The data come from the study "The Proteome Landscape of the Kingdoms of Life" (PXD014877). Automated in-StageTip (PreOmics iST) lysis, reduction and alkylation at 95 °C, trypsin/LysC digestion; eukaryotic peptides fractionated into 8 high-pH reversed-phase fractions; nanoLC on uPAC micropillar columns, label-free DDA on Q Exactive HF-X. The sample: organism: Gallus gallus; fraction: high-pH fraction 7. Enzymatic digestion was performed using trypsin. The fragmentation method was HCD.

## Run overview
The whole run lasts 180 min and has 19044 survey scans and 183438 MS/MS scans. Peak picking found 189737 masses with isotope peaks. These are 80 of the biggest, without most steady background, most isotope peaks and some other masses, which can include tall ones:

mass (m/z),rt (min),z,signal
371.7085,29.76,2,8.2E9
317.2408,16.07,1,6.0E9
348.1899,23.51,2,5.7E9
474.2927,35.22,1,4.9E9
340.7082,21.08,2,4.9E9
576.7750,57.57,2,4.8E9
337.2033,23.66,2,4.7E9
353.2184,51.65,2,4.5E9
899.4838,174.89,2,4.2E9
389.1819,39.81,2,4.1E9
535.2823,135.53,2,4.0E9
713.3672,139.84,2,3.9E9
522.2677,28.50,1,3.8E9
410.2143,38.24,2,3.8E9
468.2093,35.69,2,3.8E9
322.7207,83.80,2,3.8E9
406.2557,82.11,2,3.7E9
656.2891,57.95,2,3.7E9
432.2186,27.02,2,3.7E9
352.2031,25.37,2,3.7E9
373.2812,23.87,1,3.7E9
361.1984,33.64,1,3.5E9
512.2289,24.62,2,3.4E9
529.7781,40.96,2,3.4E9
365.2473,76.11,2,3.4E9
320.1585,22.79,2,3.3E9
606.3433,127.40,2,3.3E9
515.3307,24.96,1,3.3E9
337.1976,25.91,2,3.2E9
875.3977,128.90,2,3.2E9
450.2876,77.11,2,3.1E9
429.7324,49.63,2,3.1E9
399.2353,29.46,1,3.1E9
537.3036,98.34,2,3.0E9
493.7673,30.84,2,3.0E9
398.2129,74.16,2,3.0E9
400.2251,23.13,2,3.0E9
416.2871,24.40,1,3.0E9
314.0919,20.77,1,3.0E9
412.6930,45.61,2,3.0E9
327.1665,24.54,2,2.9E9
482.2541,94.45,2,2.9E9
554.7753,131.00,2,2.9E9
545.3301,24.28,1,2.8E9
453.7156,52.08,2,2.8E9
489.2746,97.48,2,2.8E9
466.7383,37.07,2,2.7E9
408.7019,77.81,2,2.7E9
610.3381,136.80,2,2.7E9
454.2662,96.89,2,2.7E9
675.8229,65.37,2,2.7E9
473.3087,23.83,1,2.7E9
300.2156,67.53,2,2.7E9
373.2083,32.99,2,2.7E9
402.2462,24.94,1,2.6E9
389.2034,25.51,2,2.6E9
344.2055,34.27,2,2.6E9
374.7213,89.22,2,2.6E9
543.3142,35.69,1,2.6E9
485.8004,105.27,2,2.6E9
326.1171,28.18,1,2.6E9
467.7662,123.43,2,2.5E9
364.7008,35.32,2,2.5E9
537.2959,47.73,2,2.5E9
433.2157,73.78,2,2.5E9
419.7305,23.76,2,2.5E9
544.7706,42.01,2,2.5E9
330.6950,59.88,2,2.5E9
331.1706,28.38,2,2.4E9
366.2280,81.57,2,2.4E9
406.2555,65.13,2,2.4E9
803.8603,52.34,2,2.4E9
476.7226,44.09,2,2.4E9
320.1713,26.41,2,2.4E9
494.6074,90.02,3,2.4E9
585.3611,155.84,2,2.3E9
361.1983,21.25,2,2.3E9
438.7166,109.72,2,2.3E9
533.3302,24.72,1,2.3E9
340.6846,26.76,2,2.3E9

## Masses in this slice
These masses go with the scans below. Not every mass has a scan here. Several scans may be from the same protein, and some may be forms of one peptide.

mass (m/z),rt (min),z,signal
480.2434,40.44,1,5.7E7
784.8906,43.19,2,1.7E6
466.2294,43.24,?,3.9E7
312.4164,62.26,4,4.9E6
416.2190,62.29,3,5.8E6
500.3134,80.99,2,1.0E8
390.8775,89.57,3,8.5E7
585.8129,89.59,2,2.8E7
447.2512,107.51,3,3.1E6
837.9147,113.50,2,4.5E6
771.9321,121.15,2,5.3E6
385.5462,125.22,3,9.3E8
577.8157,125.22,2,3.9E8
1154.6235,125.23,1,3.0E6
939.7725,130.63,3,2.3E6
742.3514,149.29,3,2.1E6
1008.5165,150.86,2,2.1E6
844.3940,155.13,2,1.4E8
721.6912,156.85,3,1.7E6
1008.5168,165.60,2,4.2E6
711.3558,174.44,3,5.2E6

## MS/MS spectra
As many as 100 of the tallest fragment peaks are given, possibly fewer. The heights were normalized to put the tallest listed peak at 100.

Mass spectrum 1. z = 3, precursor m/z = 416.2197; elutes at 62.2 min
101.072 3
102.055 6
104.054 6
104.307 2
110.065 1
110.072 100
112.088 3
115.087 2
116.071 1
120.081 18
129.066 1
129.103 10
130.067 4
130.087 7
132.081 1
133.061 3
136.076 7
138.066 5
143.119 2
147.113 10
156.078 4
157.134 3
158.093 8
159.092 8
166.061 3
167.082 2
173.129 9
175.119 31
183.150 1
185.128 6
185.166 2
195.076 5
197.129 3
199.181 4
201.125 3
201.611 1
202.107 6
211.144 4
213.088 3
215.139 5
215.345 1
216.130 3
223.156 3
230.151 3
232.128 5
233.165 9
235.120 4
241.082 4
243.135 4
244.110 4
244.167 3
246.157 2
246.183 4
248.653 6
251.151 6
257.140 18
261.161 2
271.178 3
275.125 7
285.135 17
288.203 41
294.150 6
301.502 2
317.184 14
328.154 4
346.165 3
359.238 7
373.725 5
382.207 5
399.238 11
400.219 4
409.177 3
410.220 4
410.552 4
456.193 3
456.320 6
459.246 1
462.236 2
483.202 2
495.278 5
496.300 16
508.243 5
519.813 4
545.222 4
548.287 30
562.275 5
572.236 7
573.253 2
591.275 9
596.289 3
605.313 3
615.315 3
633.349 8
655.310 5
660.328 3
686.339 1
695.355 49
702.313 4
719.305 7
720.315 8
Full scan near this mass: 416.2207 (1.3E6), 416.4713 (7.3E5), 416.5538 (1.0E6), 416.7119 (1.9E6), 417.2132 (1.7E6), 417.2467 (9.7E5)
Peptide: QEGWIHHLAR, 99%
Peak assignments: 175.119: y(1); 246.157: y(2); 359.238: y(3); 496.300: y(4); 248.653: y(4)²⁺; 317.184: y(5)²⁺; 373.725: y(6)²⁺; 495.278: y(8)²⁺; 158.093: y(1)-NH3; 241.082: b(2)-NH3; 483.202: b(4)-H2O; 596.289: b(5)-H2O; 101.072: a(1); 410.220: prec-H2O³⁺; 459.246: internal-HHLA; 102.055: imm(E); 110.072: imm(H); 112.088: imm(R-NH3); 159.092: imm(W); 410.552: prec-H2O³⁺ isotope

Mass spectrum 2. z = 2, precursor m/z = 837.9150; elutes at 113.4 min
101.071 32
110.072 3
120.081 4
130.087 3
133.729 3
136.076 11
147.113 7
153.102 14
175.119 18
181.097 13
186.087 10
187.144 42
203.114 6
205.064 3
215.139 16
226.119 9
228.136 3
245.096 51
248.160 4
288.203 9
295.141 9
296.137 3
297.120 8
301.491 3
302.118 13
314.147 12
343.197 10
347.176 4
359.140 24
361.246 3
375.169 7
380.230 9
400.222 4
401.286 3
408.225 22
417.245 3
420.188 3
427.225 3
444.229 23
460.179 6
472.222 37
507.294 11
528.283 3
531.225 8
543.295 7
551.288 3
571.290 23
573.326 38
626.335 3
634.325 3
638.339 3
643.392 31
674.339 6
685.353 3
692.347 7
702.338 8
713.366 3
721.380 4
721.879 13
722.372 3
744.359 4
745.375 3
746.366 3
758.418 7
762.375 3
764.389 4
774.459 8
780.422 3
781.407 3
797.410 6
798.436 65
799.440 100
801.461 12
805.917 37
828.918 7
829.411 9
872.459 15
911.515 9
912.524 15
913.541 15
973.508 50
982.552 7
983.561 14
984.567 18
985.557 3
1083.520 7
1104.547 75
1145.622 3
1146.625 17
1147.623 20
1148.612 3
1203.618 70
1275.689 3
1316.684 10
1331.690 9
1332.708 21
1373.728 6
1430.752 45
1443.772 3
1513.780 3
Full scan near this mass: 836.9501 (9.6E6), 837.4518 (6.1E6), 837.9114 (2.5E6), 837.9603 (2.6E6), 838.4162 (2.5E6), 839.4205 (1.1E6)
Peptide: PM(+15.99)GGIVMTNDGNAILR, 99%
Peak assignments: 175.119: y(1); 288.203: y(2); 401.286: y(3); 643.392: y(6); 758.418: y(7); 872.459: y(8); 973.508: y(9); 1104.547: y(10); 1203.618: y(11); 1316.684: y(12); 1373.728: y(13); 1430.752: y(14); 245.096: b(2); 302.118: b(3); 359.140: b(4); 472.222: b(5); 571.290: b(6); 702.338: b(7); 1513.780: y(15)-CH4SO; 181.097: b(2)-CH4SO; 295.141: b(4)-CH4SO; 408.225: b(5)-CH4SO; 507.294: b(6)-CH4SO; 638.339: b(7)-CH4SO; 444.229: a(5); 543.295: a(6); 674.339: a(7); 805.917: prec-CH4SO²⁺; 828.918: prec-H2O²⁺; 829.411: prec-NH3²⁺; 228.136: internal-GGI; 375.169: internal-M(+15.99)GGI

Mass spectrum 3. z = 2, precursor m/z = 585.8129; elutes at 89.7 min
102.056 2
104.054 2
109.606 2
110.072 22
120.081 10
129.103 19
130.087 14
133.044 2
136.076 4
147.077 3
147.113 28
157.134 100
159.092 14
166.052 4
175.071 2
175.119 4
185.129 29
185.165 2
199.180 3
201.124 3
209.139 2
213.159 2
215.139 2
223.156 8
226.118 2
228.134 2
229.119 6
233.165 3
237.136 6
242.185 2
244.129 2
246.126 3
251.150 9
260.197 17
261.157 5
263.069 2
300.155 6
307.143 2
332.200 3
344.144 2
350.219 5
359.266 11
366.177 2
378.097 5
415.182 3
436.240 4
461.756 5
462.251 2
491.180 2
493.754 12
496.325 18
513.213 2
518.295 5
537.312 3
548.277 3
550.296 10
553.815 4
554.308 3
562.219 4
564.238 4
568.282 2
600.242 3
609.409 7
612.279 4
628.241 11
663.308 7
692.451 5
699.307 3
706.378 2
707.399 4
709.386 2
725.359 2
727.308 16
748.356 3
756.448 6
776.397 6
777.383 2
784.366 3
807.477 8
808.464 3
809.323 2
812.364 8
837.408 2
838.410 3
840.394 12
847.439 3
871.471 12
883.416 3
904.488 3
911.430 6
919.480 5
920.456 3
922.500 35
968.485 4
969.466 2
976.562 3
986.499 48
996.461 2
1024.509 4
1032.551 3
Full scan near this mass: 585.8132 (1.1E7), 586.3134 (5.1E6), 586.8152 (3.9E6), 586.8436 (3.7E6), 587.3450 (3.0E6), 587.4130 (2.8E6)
Peptide: ALDDM(+15.99)IHVLK, 99%
Peak assignments: 147.113: y(1); 260.197: y(2); 359.266: y(3); 496.325: y(4); 609.409: y(5); 756.448: y(6); 871.471: y(7); 436.240: y(7)²⁺; 986.499: y(8); 493.754: y(8)²⁺; 550.296: y(9)²⁺; 185.129: b(2); 300.155: b(3); 415.182: b(4); 562.219: b(5); 812.364: b(7); 911.430: b(8); 1024.509: b(9); 129.103: y(1)-H2O; 130.087: y(1)-NH3; 242.185: y(2)-H2O; 692.451: y(6)-CH4SO; 807.477: y(7)-CH4SO; 922.500: y(8)-CH4SO; 968.485: y(8)-H2O; 969.466: y(8)-NH3; 461.756: y(8)-CH4SO²⁺; 518.295: y(9)-CH4SO²⁺; 157.134: a(2); 784.366: a(7); 553.815: prec-CH4SO²⁺; 185.165: internal-VL-CO; 201.124: internal-LD-CO; 209.139: internal-HV-CO; 213.159: internal-VL; 223.156: internal-IH-CO; 229.119: internal-LD; 237.136: internal-HV; 251.150: internal-IH; 263.069: internal-DM(+15.99); 344.144: internal-LDD; 350.219: internal-IHV; 378.097: internal-DDM(+15.99); 491.180: internal-LDDM(+15.99); 513.213: internal-DM(+15.99)IH; 104.054: imm(M); 110.072: imm(H)

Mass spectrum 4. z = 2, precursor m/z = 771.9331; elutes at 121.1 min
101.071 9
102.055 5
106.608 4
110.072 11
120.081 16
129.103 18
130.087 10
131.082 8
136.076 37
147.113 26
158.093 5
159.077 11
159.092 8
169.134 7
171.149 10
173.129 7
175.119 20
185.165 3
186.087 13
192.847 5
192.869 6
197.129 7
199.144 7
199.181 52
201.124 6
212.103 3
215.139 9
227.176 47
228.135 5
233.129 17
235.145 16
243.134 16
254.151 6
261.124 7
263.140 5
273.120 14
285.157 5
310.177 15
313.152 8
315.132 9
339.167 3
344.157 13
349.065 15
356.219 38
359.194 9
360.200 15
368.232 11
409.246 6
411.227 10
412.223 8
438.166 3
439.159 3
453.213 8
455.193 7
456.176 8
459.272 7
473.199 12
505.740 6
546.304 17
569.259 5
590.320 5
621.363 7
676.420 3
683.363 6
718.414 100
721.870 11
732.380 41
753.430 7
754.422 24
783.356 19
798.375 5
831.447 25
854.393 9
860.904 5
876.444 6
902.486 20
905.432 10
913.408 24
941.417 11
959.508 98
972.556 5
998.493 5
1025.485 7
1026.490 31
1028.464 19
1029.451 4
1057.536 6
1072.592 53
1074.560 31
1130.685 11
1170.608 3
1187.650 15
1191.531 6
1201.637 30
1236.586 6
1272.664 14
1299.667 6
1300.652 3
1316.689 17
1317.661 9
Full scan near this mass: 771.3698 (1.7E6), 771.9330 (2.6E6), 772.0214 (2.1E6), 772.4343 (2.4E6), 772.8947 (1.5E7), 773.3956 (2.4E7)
Peptide: IIELNGGQPPLTYK, 99%
Peak assignments: 147.113: y(1); 310.177: y(2); 411.227: y(3); 621.363: y(5); 718.414: y(6); 1074.560: y(10); 1187.650: y(11); 1316.689: y(12); 227.176: b(2); 356.219: b(3); 129.103: y(1)-H2O; 130.087: y(1)-NH3; 1057.536: y(10)-NH3; 1299.667: y(12)-NH3; 199.181: a(2); 285.157: internal-LNG; 409.246: internal-PPLT; 101.071: imm(Q); 102.055: imm(E); 136.076: imm(Y)
Further peaks fit a co-eluting peptide: SANAELGAVWSVGQR, 2+, precursor 772.89. Ions: 159.077: b(2); 175.119: y(1); 273.120: b(3); 344.157: b(4); 360.200: y(3); 459.272: y(4); 473.199: b(5); 546.304: y(5); 732.380: y(6); 831.447: y(7); 902.486: y(8); 959.508: y(9); 1072.592: y(10); 1201.637: y(11)

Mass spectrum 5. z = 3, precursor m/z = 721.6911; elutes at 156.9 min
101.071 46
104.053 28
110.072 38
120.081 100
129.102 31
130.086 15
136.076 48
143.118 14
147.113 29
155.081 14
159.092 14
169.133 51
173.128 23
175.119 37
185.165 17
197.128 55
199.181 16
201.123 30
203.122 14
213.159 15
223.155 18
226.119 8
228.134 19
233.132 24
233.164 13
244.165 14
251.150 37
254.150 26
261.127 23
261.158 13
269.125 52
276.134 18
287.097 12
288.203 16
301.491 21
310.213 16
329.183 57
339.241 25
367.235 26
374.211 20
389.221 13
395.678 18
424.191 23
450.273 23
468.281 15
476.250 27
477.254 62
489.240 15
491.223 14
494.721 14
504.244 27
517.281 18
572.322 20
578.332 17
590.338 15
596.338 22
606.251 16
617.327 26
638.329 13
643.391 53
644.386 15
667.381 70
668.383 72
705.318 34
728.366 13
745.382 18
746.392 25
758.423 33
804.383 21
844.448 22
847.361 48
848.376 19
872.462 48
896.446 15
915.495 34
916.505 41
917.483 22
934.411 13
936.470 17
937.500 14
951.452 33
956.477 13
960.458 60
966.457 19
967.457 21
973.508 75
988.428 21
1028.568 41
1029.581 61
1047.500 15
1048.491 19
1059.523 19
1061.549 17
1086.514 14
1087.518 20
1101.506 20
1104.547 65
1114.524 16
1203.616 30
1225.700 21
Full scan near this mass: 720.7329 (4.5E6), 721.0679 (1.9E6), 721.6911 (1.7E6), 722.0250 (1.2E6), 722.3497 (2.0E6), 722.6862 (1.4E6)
Relative to scan 2, the neutral mass is about 488.24 Da heavier. Shared peaks include scan 2's y(1), y(2), y(6), y(7), y(8), y(9), y(10) and y(11). Shifted by that mass: that scan's b(5) to 960.458 (b(9) here), b(6) to 1059.523 (b(10) here).
Peptide: M(+15.99)LLDPM(+15.99)GGIVMTNDGNAILR, 99%
Peak assignments: 175.119: y(1); 288.203: y(2); 643.391: y(6); 758.423: y(7); 872.462: y(8); 973.508: y(9); 1104.547: y(10); 1203.616: y(11); 261.127: b(2); 374.211: b(3); 489.240: b(4); 960.458: b(9); 1059.523: b(10); 956.477: y(9)-NH3; 1087.518: y(10)-NH3; 197.128: b(2)-CH4SO; 310.213: b(3)-CH4SO; 233.132: a(2); 228.134: internal-GGI; 287.097: internal-NDG; 104.053: imm(M)

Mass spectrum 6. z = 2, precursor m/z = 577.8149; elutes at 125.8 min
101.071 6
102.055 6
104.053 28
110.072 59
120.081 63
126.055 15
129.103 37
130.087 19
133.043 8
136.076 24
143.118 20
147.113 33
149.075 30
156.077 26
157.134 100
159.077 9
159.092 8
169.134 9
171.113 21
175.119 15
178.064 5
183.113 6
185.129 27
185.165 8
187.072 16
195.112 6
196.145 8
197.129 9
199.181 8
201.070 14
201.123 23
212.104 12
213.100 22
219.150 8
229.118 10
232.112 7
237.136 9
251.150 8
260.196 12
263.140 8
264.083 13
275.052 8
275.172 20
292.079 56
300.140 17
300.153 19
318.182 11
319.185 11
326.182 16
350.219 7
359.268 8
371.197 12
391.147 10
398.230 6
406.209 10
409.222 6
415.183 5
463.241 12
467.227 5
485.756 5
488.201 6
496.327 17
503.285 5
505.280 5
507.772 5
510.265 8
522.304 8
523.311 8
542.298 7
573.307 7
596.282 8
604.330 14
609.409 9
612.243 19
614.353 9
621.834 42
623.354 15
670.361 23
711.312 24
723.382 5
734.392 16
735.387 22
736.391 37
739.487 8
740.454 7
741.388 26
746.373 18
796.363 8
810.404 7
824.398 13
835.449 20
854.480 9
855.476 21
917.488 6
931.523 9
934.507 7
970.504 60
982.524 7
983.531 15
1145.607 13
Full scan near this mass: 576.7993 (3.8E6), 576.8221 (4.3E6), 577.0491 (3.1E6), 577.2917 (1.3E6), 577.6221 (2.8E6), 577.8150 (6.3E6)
Against scan 3, the neutral mass is about 16.00 Da lighter. The peaks in common include scan 3's b(2), b(3), b(4), y(1), y(2), y(3), y(4) and y(5). Shifted by that mass, divided by the ion's charge: that scan's b(7) to 796.363, y(6) to 740.454, y(7) to 855.476, y(8) to 970.504, y(8)²⁺ to 485.756.
Peptide: ALDDMIHVLK, 99%
Peak assignments: 147.113: y(1); 260.196: y(2); 359.268: y(3); 496.327: y(4); 609.409: y(5); 740.454: y(6); 855.476: y(7); 970.504: y(8); 485.756: y(8)²⁺; 542.298: y(9)²⁺; 185.129: b(2); 300.153: b(3); 415.183: b(4); 796.363: b(7); 129.103: y(1)-H2O; 130.087: y(1)-NH3; 157.134: a(2); 350.219: internal-IHV; 104.053: imm(M); 110.072: imm(H)

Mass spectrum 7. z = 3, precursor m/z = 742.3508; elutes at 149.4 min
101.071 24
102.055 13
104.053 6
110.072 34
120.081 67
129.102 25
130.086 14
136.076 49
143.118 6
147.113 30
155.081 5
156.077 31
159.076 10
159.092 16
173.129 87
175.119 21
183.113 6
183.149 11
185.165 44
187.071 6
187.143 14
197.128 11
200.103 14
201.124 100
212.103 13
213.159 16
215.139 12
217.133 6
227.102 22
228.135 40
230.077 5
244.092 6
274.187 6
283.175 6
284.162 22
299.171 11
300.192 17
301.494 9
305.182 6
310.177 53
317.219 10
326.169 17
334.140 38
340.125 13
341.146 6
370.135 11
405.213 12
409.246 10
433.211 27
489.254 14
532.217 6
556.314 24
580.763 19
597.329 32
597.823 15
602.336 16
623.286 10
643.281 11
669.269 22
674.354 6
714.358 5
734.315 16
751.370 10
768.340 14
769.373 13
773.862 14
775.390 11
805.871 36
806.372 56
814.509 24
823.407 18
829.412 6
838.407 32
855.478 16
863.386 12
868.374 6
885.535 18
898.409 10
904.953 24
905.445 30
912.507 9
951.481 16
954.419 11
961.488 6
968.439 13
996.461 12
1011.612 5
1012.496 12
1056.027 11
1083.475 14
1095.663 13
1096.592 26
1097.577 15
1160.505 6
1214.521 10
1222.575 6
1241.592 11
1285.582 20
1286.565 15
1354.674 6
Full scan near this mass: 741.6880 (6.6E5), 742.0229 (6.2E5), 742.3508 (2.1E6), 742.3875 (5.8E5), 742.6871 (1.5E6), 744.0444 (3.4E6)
Peptide: EGNGASAWDSGPPSGPGVLAWGR, 90%
Peak assignments: 175.119: y(1); 489.254: y(4); 602.336: y(5); 855.478: y(8); 912.507: y(9); 1096.592: y(11); 597.329: y(12)²⁺; 187.071: b(2); 340.125: b(4)-H2O; 102.055: a(1); 159.076: a(2); 159.092: imm(W)

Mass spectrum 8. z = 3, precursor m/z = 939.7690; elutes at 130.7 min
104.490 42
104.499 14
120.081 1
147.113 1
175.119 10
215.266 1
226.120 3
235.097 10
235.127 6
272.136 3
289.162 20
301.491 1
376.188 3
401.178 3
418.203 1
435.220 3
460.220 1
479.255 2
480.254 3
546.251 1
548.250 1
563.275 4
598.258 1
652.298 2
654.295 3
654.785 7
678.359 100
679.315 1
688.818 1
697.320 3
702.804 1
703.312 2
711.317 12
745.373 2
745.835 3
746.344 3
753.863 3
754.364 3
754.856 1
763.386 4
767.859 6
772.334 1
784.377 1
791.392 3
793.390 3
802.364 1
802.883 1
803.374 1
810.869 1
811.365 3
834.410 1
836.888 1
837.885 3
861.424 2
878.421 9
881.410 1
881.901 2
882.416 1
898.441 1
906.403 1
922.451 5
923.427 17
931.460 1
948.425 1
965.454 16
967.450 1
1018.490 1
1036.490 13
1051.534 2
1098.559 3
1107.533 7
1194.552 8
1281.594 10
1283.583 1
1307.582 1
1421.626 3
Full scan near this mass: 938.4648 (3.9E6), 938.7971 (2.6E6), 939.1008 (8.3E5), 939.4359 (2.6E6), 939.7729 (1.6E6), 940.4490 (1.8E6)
Peptide: LPQWTHPNSMDNLSSAASSLDQNSSK isolated at M+2, 99%
Peak assignments: 147.113: y(1); 435.220: y(4); 563.275: y(5); 791.392: y(7); 878.421: y(8); 965.454: y(9); 1036.490: y(10); 1107.533: y(11); 1194.552: y(12); 1281.594: y(13); 754.856: y(15)²⁺; 763.386: b(6); 1307.582: b(11); 654.295: b(11)²⁺; 1421.626: b(12); 711.317: b(12)²⁺; 767.859: b(13)²⁺; 546.251: y(5)-NH3; 948.425: y(9)-NH3; 746.344: y(15)-NH3²⁺; 803.374: y(16)-H2O²⁺; 745.373: b(6)-H2O; 702.804: b(12)-NH3²⁺; 802.364: b(14)-H2O²⁺; 881.410: b(16)-H2O²⁺; 881.901: b(16)-NH3²⁺; 703.312: b(12)-NH3²⁺ isotope

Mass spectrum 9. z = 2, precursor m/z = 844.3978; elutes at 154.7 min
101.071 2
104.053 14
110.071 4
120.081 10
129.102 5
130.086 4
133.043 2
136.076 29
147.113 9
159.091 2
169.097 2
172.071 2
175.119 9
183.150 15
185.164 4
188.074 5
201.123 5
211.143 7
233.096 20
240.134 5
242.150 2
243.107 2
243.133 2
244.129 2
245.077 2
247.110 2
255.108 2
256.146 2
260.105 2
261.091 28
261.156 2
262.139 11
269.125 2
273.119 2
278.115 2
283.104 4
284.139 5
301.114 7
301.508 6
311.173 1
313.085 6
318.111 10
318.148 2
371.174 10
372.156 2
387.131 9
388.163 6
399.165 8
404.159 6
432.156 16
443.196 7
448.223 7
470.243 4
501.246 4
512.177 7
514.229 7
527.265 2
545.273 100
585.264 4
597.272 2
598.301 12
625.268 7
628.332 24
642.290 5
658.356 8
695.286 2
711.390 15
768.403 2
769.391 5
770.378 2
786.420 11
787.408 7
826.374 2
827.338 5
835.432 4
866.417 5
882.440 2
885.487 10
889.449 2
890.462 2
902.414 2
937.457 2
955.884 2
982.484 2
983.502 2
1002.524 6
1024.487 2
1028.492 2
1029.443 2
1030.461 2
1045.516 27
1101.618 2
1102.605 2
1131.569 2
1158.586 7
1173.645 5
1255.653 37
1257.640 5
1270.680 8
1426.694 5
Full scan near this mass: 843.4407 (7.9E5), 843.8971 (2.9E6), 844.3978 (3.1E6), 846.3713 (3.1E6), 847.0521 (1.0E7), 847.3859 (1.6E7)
Peptide: MEGNPIC(+57.02)VQIPWDK isolated at M+1, 90%
Peak assignments: 147.113: y(1); 262.139: y(2); 448.223: y(3); 545.273: y(4); 658.356: y(5); 786.420: y(6); 885.487: y(7); 1045.516: y(8); 1158.586: y(9); 1255.653: y(10); 628.332: y(10)²⁺; 1426.694: y(12); 261.091: b(2); 318.111: b(3); 432.156: b(4); 642.290: b(6); 1029.443: b(9); 129.102: y(1)-H2O; 130.086: y(1)-NH3; 244.129: y(2)-H2O; 527.265: y(4)-H2O; 768.403: y(6)-H2O; 769.391: y(6)-NH3; 1028.492: y(8)-NH3; 512.177: b(5)-NH3; 625.268: b(6)-NH3; 233.096: a(2); 404.159: a(4); 172.071: internal-GN; 183.150: internal-PI-CO; 211.143: internal-PI; 242.150: internal-QI; 256.146: internal-PW-CO; 260.105: internal-C(+57.02)V; 269.125: internal-GNP; 283.104: internal-EGN-H2O; 284.139: internal-PW; 301.114: internal-EGN; 371.174: internal-PIC(+57.02); 388.163: internal-C(+57.02)VQ; 399.165: internal-PWD; 470.243: internal-PIC(+57.02)V; 501.246: internal-IC(+57.02)VQ; 598.301: internal-PIC(+57.02)VQ; 711.390: internal-PIC(+57.02)VQI; 101.071: imm(Q); 104.053: imm(M); 133.043: imm(C(cam)); 159.091: imm(W)

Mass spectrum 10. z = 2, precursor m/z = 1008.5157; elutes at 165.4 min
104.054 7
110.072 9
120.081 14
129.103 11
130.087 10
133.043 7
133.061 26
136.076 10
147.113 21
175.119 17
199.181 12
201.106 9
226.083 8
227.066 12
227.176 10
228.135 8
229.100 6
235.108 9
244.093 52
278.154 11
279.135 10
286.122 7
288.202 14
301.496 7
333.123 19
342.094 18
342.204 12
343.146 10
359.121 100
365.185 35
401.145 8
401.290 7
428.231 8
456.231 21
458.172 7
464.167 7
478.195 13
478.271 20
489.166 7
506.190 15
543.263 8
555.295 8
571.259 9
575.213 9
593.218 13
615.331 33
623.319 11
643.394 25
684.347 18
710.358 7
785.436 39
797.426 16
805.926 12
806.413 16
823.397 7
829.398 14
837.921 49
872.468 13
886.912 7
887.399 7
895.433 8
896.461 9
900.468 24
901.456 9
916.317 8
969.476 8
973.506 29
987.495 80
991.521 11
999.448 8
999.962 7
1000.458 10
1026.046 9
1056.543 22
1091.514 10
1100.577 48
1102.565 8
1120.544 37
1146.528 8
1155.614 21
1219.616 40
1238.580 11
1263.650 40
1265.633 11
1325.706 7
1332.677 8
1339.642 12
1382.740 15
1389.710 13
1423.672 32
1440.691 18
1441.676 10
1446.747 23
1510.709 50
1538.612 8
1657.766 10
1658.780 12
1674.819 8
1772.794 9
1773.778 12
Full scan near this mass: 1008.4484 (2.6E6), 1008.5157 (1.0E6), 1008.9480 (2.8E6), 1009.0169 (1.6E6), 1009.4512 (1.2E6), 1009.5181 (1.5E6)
Compared with scan 5, the neutral mass is about 147.03 Da lighter. The peaks in common include scan 5's y(1), y(2), y(6), y(8) and y(9). Shifted by that mass: scan 5's b(3) to 227.176 (b(2) here), b(4) to 342.204 (b(3) here).
Peptide: LLDPMGGIVM(+15.99)TNDGNAILR, 99%
Peak assignments: 175.119: y(1); 288.202: y(2); 401.290: y(3); 643.394: y(6); 872.468: y(8); 973.506: y(9); 1120.544: y(10); 1219.616: y(11); 1332.677: y(12); 1389.710: y(13); 1446.747: y(14); 1674.819: y(16); 837.921: y(16)²⁺; 895.433: y(17)²⁺; 227.176: b(2); 342.204: b(3); 684.347: b(7); 797.426: b(8); 1056.543: y(10)-CH4SO; 1155.614: y(11)-CH4SO; 1382.740: y(14)-CH4SO; 805.926: y(16)-CH4SO²⁺; 829.398: y(16)-NH3²⁺; 886.912: y(17)-NH3²⁺; 199.181: a(2); 228.135: internal-GGI; 286.122: internal-PMG; 343.146: internal-PMGG; 401.145: internal-NDGN; 456.231: internal-PMGGI; 555.295: internal-PMGGIV; 104.054: imm(M)

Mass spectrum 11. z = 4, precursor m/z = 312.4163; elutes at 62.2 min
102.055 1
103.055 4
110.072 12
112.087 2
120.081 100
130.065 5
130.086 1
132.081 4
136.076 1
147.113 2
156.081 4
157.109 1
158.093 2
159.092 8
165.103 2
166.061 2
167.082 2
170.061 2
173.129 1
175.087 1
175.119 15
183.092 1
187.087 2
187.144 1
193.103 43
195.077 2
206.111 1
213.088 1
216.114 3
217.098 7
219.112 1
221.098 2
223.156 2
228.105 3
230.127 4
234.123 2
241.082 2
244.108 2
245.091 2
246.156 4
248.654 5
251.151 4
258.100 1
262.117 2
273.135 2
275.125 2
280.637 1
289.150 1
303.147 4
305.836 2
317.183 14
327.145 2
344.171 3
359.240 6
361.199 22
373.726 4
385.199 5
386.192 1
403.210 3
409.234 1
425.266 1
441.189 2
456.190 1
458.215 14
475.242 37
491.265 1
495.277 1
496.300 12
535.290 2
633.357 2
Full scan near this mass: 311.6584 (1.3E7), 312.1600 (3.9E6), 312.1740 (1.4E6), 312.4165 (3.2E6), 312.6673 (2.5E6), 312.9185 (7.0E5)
The same neutral mass as scan 1, at another charge and at about the same time. Shared peaks include scan 1's y(1), y(2), y(3), y(4), y(4)²⁺, y(5)²⁺, y(6)²⁺ and y(8)²⁺.
Peptide: QEGWIHHLAR, 99%
Peak assignments: 175.119: y(1); 246.156: y(2); 359.240: y(3); 496.300: y(4); 248.654: y(4)²⁺; 633.357: y(5); 317.183: y(5)²⁺; 373.726: y(6)²⁺; 495.277: y(8)²⁺; 157.109: y(1)-H2O; 158.093: y(1)-NH3; 241.082: b(2)-NH3; 102.055: imm(E); 110.072: imm(H); 112.087: imm(R-NH3); 159.092: imm(W)

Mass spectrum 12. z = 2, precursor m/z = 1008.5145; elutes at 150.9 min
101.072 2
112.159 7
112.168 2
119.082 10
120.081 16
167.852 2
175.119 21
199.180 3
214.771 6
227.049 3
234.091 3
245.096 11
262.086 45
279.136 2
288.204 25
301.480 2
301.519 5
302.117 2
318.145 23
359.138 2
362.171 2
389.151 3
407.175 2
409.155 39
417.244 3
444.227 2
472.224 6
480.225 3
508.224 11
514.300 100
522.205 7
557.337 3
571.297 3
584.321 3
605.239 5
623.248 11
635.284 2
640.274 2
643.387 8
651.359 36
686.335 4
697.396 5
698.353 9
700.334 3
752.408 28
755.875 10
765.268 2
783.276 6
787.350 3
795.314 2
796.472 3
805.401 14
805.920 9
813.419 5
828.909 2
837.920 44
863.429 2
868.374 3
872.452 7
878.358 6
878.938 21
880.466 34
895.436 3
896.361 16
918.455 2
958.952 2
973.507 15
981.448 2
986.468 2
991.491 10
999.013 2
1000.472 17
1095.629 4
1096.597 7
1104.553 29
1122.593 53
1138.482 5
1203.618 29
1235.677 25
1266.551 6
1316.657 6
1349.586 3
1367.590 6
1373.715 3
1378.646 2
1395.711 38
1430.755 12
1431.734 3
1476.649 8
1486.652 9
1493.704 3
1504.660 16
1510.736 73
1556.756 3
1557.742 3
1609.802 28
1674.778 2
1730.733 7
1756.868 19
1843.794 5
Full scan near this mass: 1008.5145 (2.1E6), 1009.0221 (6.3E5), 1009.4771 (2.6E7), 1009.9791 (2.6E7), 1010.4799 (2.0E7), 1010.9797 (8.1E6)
The same precursor as scan 10, but 15 min earlier. A modification may sit on another residue here, which would move the fragments between the two sites. Shared peaks include scan 10's y(1), y(2), y(6), y(8), y(9), y(16)²⁺ and y(17)²⁺.
Peptide: LLDPM(+15.99)GGIVMTNDGNAILR, 99%
Peak assignments: 175.119: y(1); 288.204: y(2); 643.387: y(6); 872.452: y(8); 973.507: y(9); 1104.553: y(10); 1203.618: y(11); 1373.715: y(13); 1430.755: y(14); 837.920: y(16)²⁺; 895.436: y(17)²⁺; 700.334: b(7); 813.419: b(8); 805.920: y(16)-CH4SO²⁺; 828.909: y(16)-H2O²⁺; 863.429: y(17)-CH4SO²⁺; 199.180: a(2)

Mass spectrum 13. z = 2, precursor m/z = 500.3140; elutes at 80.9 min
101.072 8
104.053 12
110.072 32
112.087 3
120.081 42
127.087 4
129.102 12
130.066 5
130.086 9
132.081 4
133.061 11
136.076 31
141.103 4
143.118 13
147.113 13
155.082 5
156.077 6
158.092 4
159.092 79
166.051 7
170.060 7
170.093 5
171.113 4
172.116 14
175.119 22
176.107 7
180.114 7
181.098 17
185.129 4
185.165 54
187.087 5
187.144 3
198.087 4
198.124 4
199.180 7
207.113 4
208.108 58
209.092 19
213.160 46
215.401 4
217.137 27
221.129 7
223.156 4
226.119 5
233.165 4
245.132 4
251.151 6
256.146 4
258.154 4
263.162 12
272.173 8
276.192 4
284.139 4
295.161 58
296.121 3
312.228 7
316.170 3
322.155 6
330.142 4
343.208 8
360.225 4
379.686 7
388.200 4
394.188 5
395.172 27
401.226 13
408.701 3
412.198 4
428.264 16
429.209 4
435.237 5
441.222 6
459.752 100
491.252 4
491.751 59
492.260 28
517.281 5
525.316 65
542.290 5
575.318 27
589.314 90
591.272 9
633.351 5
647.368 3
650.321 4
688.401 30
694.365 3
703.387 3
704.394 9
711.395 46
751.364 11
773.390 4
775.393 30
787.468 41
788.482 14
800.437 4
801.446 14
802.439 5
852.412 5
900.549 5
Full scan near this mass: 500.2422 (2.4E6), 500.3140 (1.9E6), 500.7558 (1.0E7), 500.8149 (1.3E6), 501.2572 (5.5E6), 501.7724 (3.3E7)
Peptide: VLVLSQNVK, 99%
Peak assignments: 147.113: y(1); 360.225: y(3); 575.318: y(5); 688.401: y(6); 787.468: y(7); 900.549: y(8); 213.160: b(2); 312.228: b(3); 129.102: y(1)-H2O; 130.086: y(1)-NH3; 185.165: a(2); 101.072: imm(Q)

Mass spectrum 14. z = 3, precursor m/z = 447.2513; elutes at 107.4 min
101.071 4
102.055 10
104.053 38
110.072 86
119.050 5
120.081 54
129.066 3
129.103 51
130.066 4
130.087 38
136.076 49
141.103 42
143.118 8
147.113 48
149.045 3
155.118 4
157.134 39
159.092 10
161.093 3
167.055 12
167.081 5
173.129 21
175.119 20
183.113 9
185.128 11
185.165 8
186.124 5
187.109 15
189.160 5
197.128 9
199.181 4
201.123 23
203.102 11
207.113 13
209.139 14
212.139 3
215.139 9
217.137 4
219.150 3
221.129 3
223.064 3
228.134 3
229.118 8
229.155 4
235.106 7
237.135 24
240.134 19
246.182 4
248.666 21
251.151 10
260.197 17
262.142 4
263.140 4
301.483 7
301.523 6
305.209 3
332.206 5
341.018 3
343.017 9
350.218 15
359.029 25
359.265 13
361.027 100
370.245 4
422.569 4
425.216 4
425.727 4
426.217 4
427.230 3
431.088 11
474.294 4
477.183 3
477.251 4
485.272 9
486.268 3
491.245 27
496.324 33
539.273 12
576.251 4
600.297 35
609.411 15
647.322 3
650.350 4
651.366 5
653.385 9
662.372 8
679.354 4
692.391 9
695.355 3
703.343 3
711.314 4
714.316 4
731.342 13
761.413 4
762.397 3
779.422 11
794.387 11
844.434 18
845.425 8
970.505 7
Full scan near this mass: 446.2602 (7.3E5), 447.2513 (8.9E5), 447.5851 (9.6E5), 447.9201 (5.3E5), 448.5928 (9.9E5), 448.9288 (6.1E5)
Compared with scan 6, this peptide measures about 185.12 Da heavier. Shared peaks include scan 6's y(1), y(2), y(3), y(4), y(5) and y(8). Moved by the same mass: scan 6's b(2) to 370.245 (b(3) here), b(3) to 485.272 (b(4) here), b(4) to 600.297 (b(5) here).
Peptide: K(+57.02)ALDDMIHVLK, 85% / (+57.02)-KALDDMIHVLK, 5%
The fragments leave the site open.
Peak assignments (top candidate): 147.113: y(1); 260.197: y(2); 359.265: y(3); 496.324: y(4); 248.666: y(4)²⁺; 609.411: y(5); 305.209: y(5)²⁺; 970.505: y(8); 370.245: b(3); 485.272: b(4); 600.297: b(5); 731.342: b(6); 491.245: b(8)²⁺; 129.103: y(1)-H2O; 130.087: y(1)-NH3; 240.134: b(2)-NH3; 714.316: b(6)-NH3; 703.343: a(6); 350.218: internal-IHV; 104.053: imm(M); 110.072: imm(H)

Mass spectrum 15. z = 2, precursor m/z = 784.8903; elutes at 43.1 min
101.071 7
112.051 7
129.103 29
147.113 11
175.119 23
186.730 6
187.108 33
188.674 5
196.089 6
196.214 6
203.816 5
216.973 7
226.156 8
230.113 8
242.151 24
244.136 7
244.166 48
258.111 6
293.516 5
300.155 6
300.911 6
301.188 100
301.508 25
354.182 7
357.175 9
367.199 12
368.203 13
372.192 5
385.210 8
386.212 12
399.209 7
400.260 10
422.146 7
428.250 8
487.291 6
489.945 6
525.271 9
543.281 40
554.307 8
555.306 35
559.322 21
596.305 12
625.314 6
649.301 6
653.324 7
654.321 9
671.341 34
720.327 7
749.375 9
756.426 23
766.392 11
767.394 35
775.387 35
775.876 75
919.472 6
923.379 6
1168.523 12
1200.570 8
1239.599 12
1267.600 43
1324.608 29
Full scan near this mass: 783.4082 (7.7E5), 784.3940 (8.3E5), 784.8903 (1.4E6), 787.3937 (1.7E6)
Peptide: RPNPEEETQSVGPK isolated at M+1, 90%
Peak assignments: 147.113: y(1); 244.166: y(2); 301.188: y(3); 400.260: y(4); 487.291: y(5); 1200.570: y(11); 368.203: b(3); 1168.523: b(10); 1267.600: b(11); 1324.608: b(12); 129.103: y(1)-H2O; 226.156: y(2)-H2O; 649.301: y(12)-NH3²⁺; 1239.599: a(11); 775.387: prec-H2O²⁺; 775.876: prec-NH3²⁺; 101.071: imm(Q)

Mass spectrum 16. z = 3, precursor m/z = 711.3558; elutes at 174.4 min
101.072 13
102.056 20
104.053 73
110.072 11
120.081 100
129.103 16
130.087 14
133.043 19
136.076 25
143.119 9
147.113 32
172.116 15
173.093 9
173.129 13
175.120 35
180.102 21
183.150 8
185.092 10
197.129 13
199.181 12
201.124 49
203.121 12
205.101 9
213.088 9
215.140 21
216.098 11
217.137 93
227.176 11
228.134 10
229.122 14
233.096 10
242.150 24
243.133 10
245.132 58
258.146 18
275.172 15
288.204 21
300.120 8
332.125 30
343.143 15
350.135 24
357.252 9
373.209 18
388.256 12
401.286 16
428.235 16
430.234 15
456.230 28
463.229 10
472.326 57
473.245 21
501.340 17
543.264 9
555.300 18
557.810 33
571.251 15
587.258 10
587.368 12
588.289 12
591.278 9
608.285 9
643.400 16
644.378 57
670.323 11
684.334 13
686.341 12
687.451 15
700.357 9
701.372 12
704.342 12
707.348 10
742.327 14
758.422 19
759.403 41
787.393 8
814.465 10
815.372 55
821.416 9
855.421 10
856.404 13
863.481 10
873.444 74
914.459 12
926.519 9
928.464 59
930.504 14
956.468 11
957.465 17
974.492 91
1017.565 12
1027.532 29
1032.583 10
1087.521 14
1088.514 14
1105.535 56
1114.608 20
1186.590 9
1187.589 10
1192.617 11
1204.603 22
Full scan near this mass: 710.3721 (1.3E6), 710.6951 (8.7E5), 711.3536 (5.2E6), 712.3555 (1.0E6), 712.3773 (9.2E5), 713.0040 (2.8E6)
Against scan 10, this peptide measures about 116.03 Da heavier. The peaks in common include scan 10's y(1), y(2) and y(3).
Peptide: MLLDPMGGIVMTNDGN(+0.98)AILR, 98%
Peak assignments: 175.120: y(1); 288.204: y(2); 401.286: y(3); 472.326: y(4); 644.378: y(6); 759.403: y(7); 873.444: y(8); 974.492: y(9); 1105.535: y(10); 1204.603: y(11); 245.132: b(2); 473.245: b(4); 815.372: b(8); 928.464: b(9); 1027.532: b(10); 957.465: y(9)-NH3; 1087.521: y(10)-H2O; 1088.514: y(10)-NH3; 1186.590: y(11)-H2O; 821.416: y(16)-H2O²⁺; 217.137: a(2); 185.092: internal-DP-CO; 199.181: internal-LL-CO; 205.101: internal-MT-CO; 213.088: internal-DP; 216.098: internal-TN; 227.176: internal-LL; 228.134: internal-GGI; 233.096: internal-MT; 343.143: internal-PMGG; 456.230: internal-PMGGI; 555.300: internal-PMGGIV; 104.053: imm(M); 1187.589: y(11)-H2O isotope

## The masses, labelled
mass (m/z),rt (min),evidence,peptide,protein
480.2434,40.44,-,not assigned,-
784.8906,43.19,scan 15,RPNPEEETQSVGPK isolated at M+1,CRY1
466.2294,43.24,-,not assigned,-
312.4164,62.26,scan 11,QEGWIHHLAR,CRY1 (or a close relative)
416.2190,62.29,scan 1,QEGWIHHLAR,CRY1 (or a close relative)
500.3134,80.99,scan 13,VLVLSQNVK,CCT3
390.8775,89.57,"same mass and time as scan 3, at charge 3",ALDDM(+15.99)IHVLK,CCT3
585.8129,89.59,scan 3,ALDDM(+15.99)IHVLK,CCT3
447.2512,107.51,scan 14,K(+57.02)ALDDMIHVLK (site uncertain),CCT3
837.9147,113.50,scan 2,PM(+15.99)GGIVMTNDGNAILR,CCT3 (or a close relative)
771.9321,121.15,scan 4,IIELNGGQPPLTYK,CRY1
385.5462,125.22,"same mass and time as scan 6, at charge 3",ALDDMIHVLK,CCT3
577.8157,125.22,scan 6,ALDDMIHVLK,CCT3
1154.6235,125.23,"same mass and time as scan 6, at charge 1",ALDDMIHVLK,CCT3
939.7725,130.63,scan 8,LPQWTHPNSMDNLSSAASSLDQNSSK isolated at M+2,TNRC6C
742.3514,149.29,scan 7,EGNGASAWDSGPPSGPGVLAWGR,TNRC6C
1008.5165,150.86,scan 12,LLDPM(+15.99)GGIVMTNDGNAILR,CCT3
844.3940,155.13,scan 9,MEGNPIC(+57.02)VQIPWDK isolated at M+1,CRY1
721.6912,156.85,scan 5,M(+15.99)LLDPM(+15.99)GGIVMTNDGNAILR,CCT3
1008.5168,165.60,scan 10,LLDPMGGIVM(+15.99)TNDGNAILR,CCT3
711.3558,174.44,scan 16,MLLDPMGGIVMTNDGN(+0.98)AILR,CCT3

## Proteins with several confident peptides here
- Scans 1, 4, 9, 11 and 15: 4 peptides of Cryptochrome-1 (CRY1, Q8QG61). These scans cover residues 138-151, 309-322, 349-358 and 601-614 of its 621 residues. 1 of the peptides could also come from a close relative.
- Scans 2, 3, 5, 6, 10, 12, 13, 14 and 16: 6 peptides of T-complex protein 1 subunit gamma (CCT3, A0A8V1ACX6). These scans cover residues 7-15, 49-68 and 128-138 of its 576 residues. 1 of the peptides could also come from a close relative.
- Scans 7 and 8: 2 peptides of Trinucleotide repeat-containing gene 6C protein (TNRC6C, A0A8V1APY9). These scans cover residues 500-522 and 1503-1528 of its 1934 residues.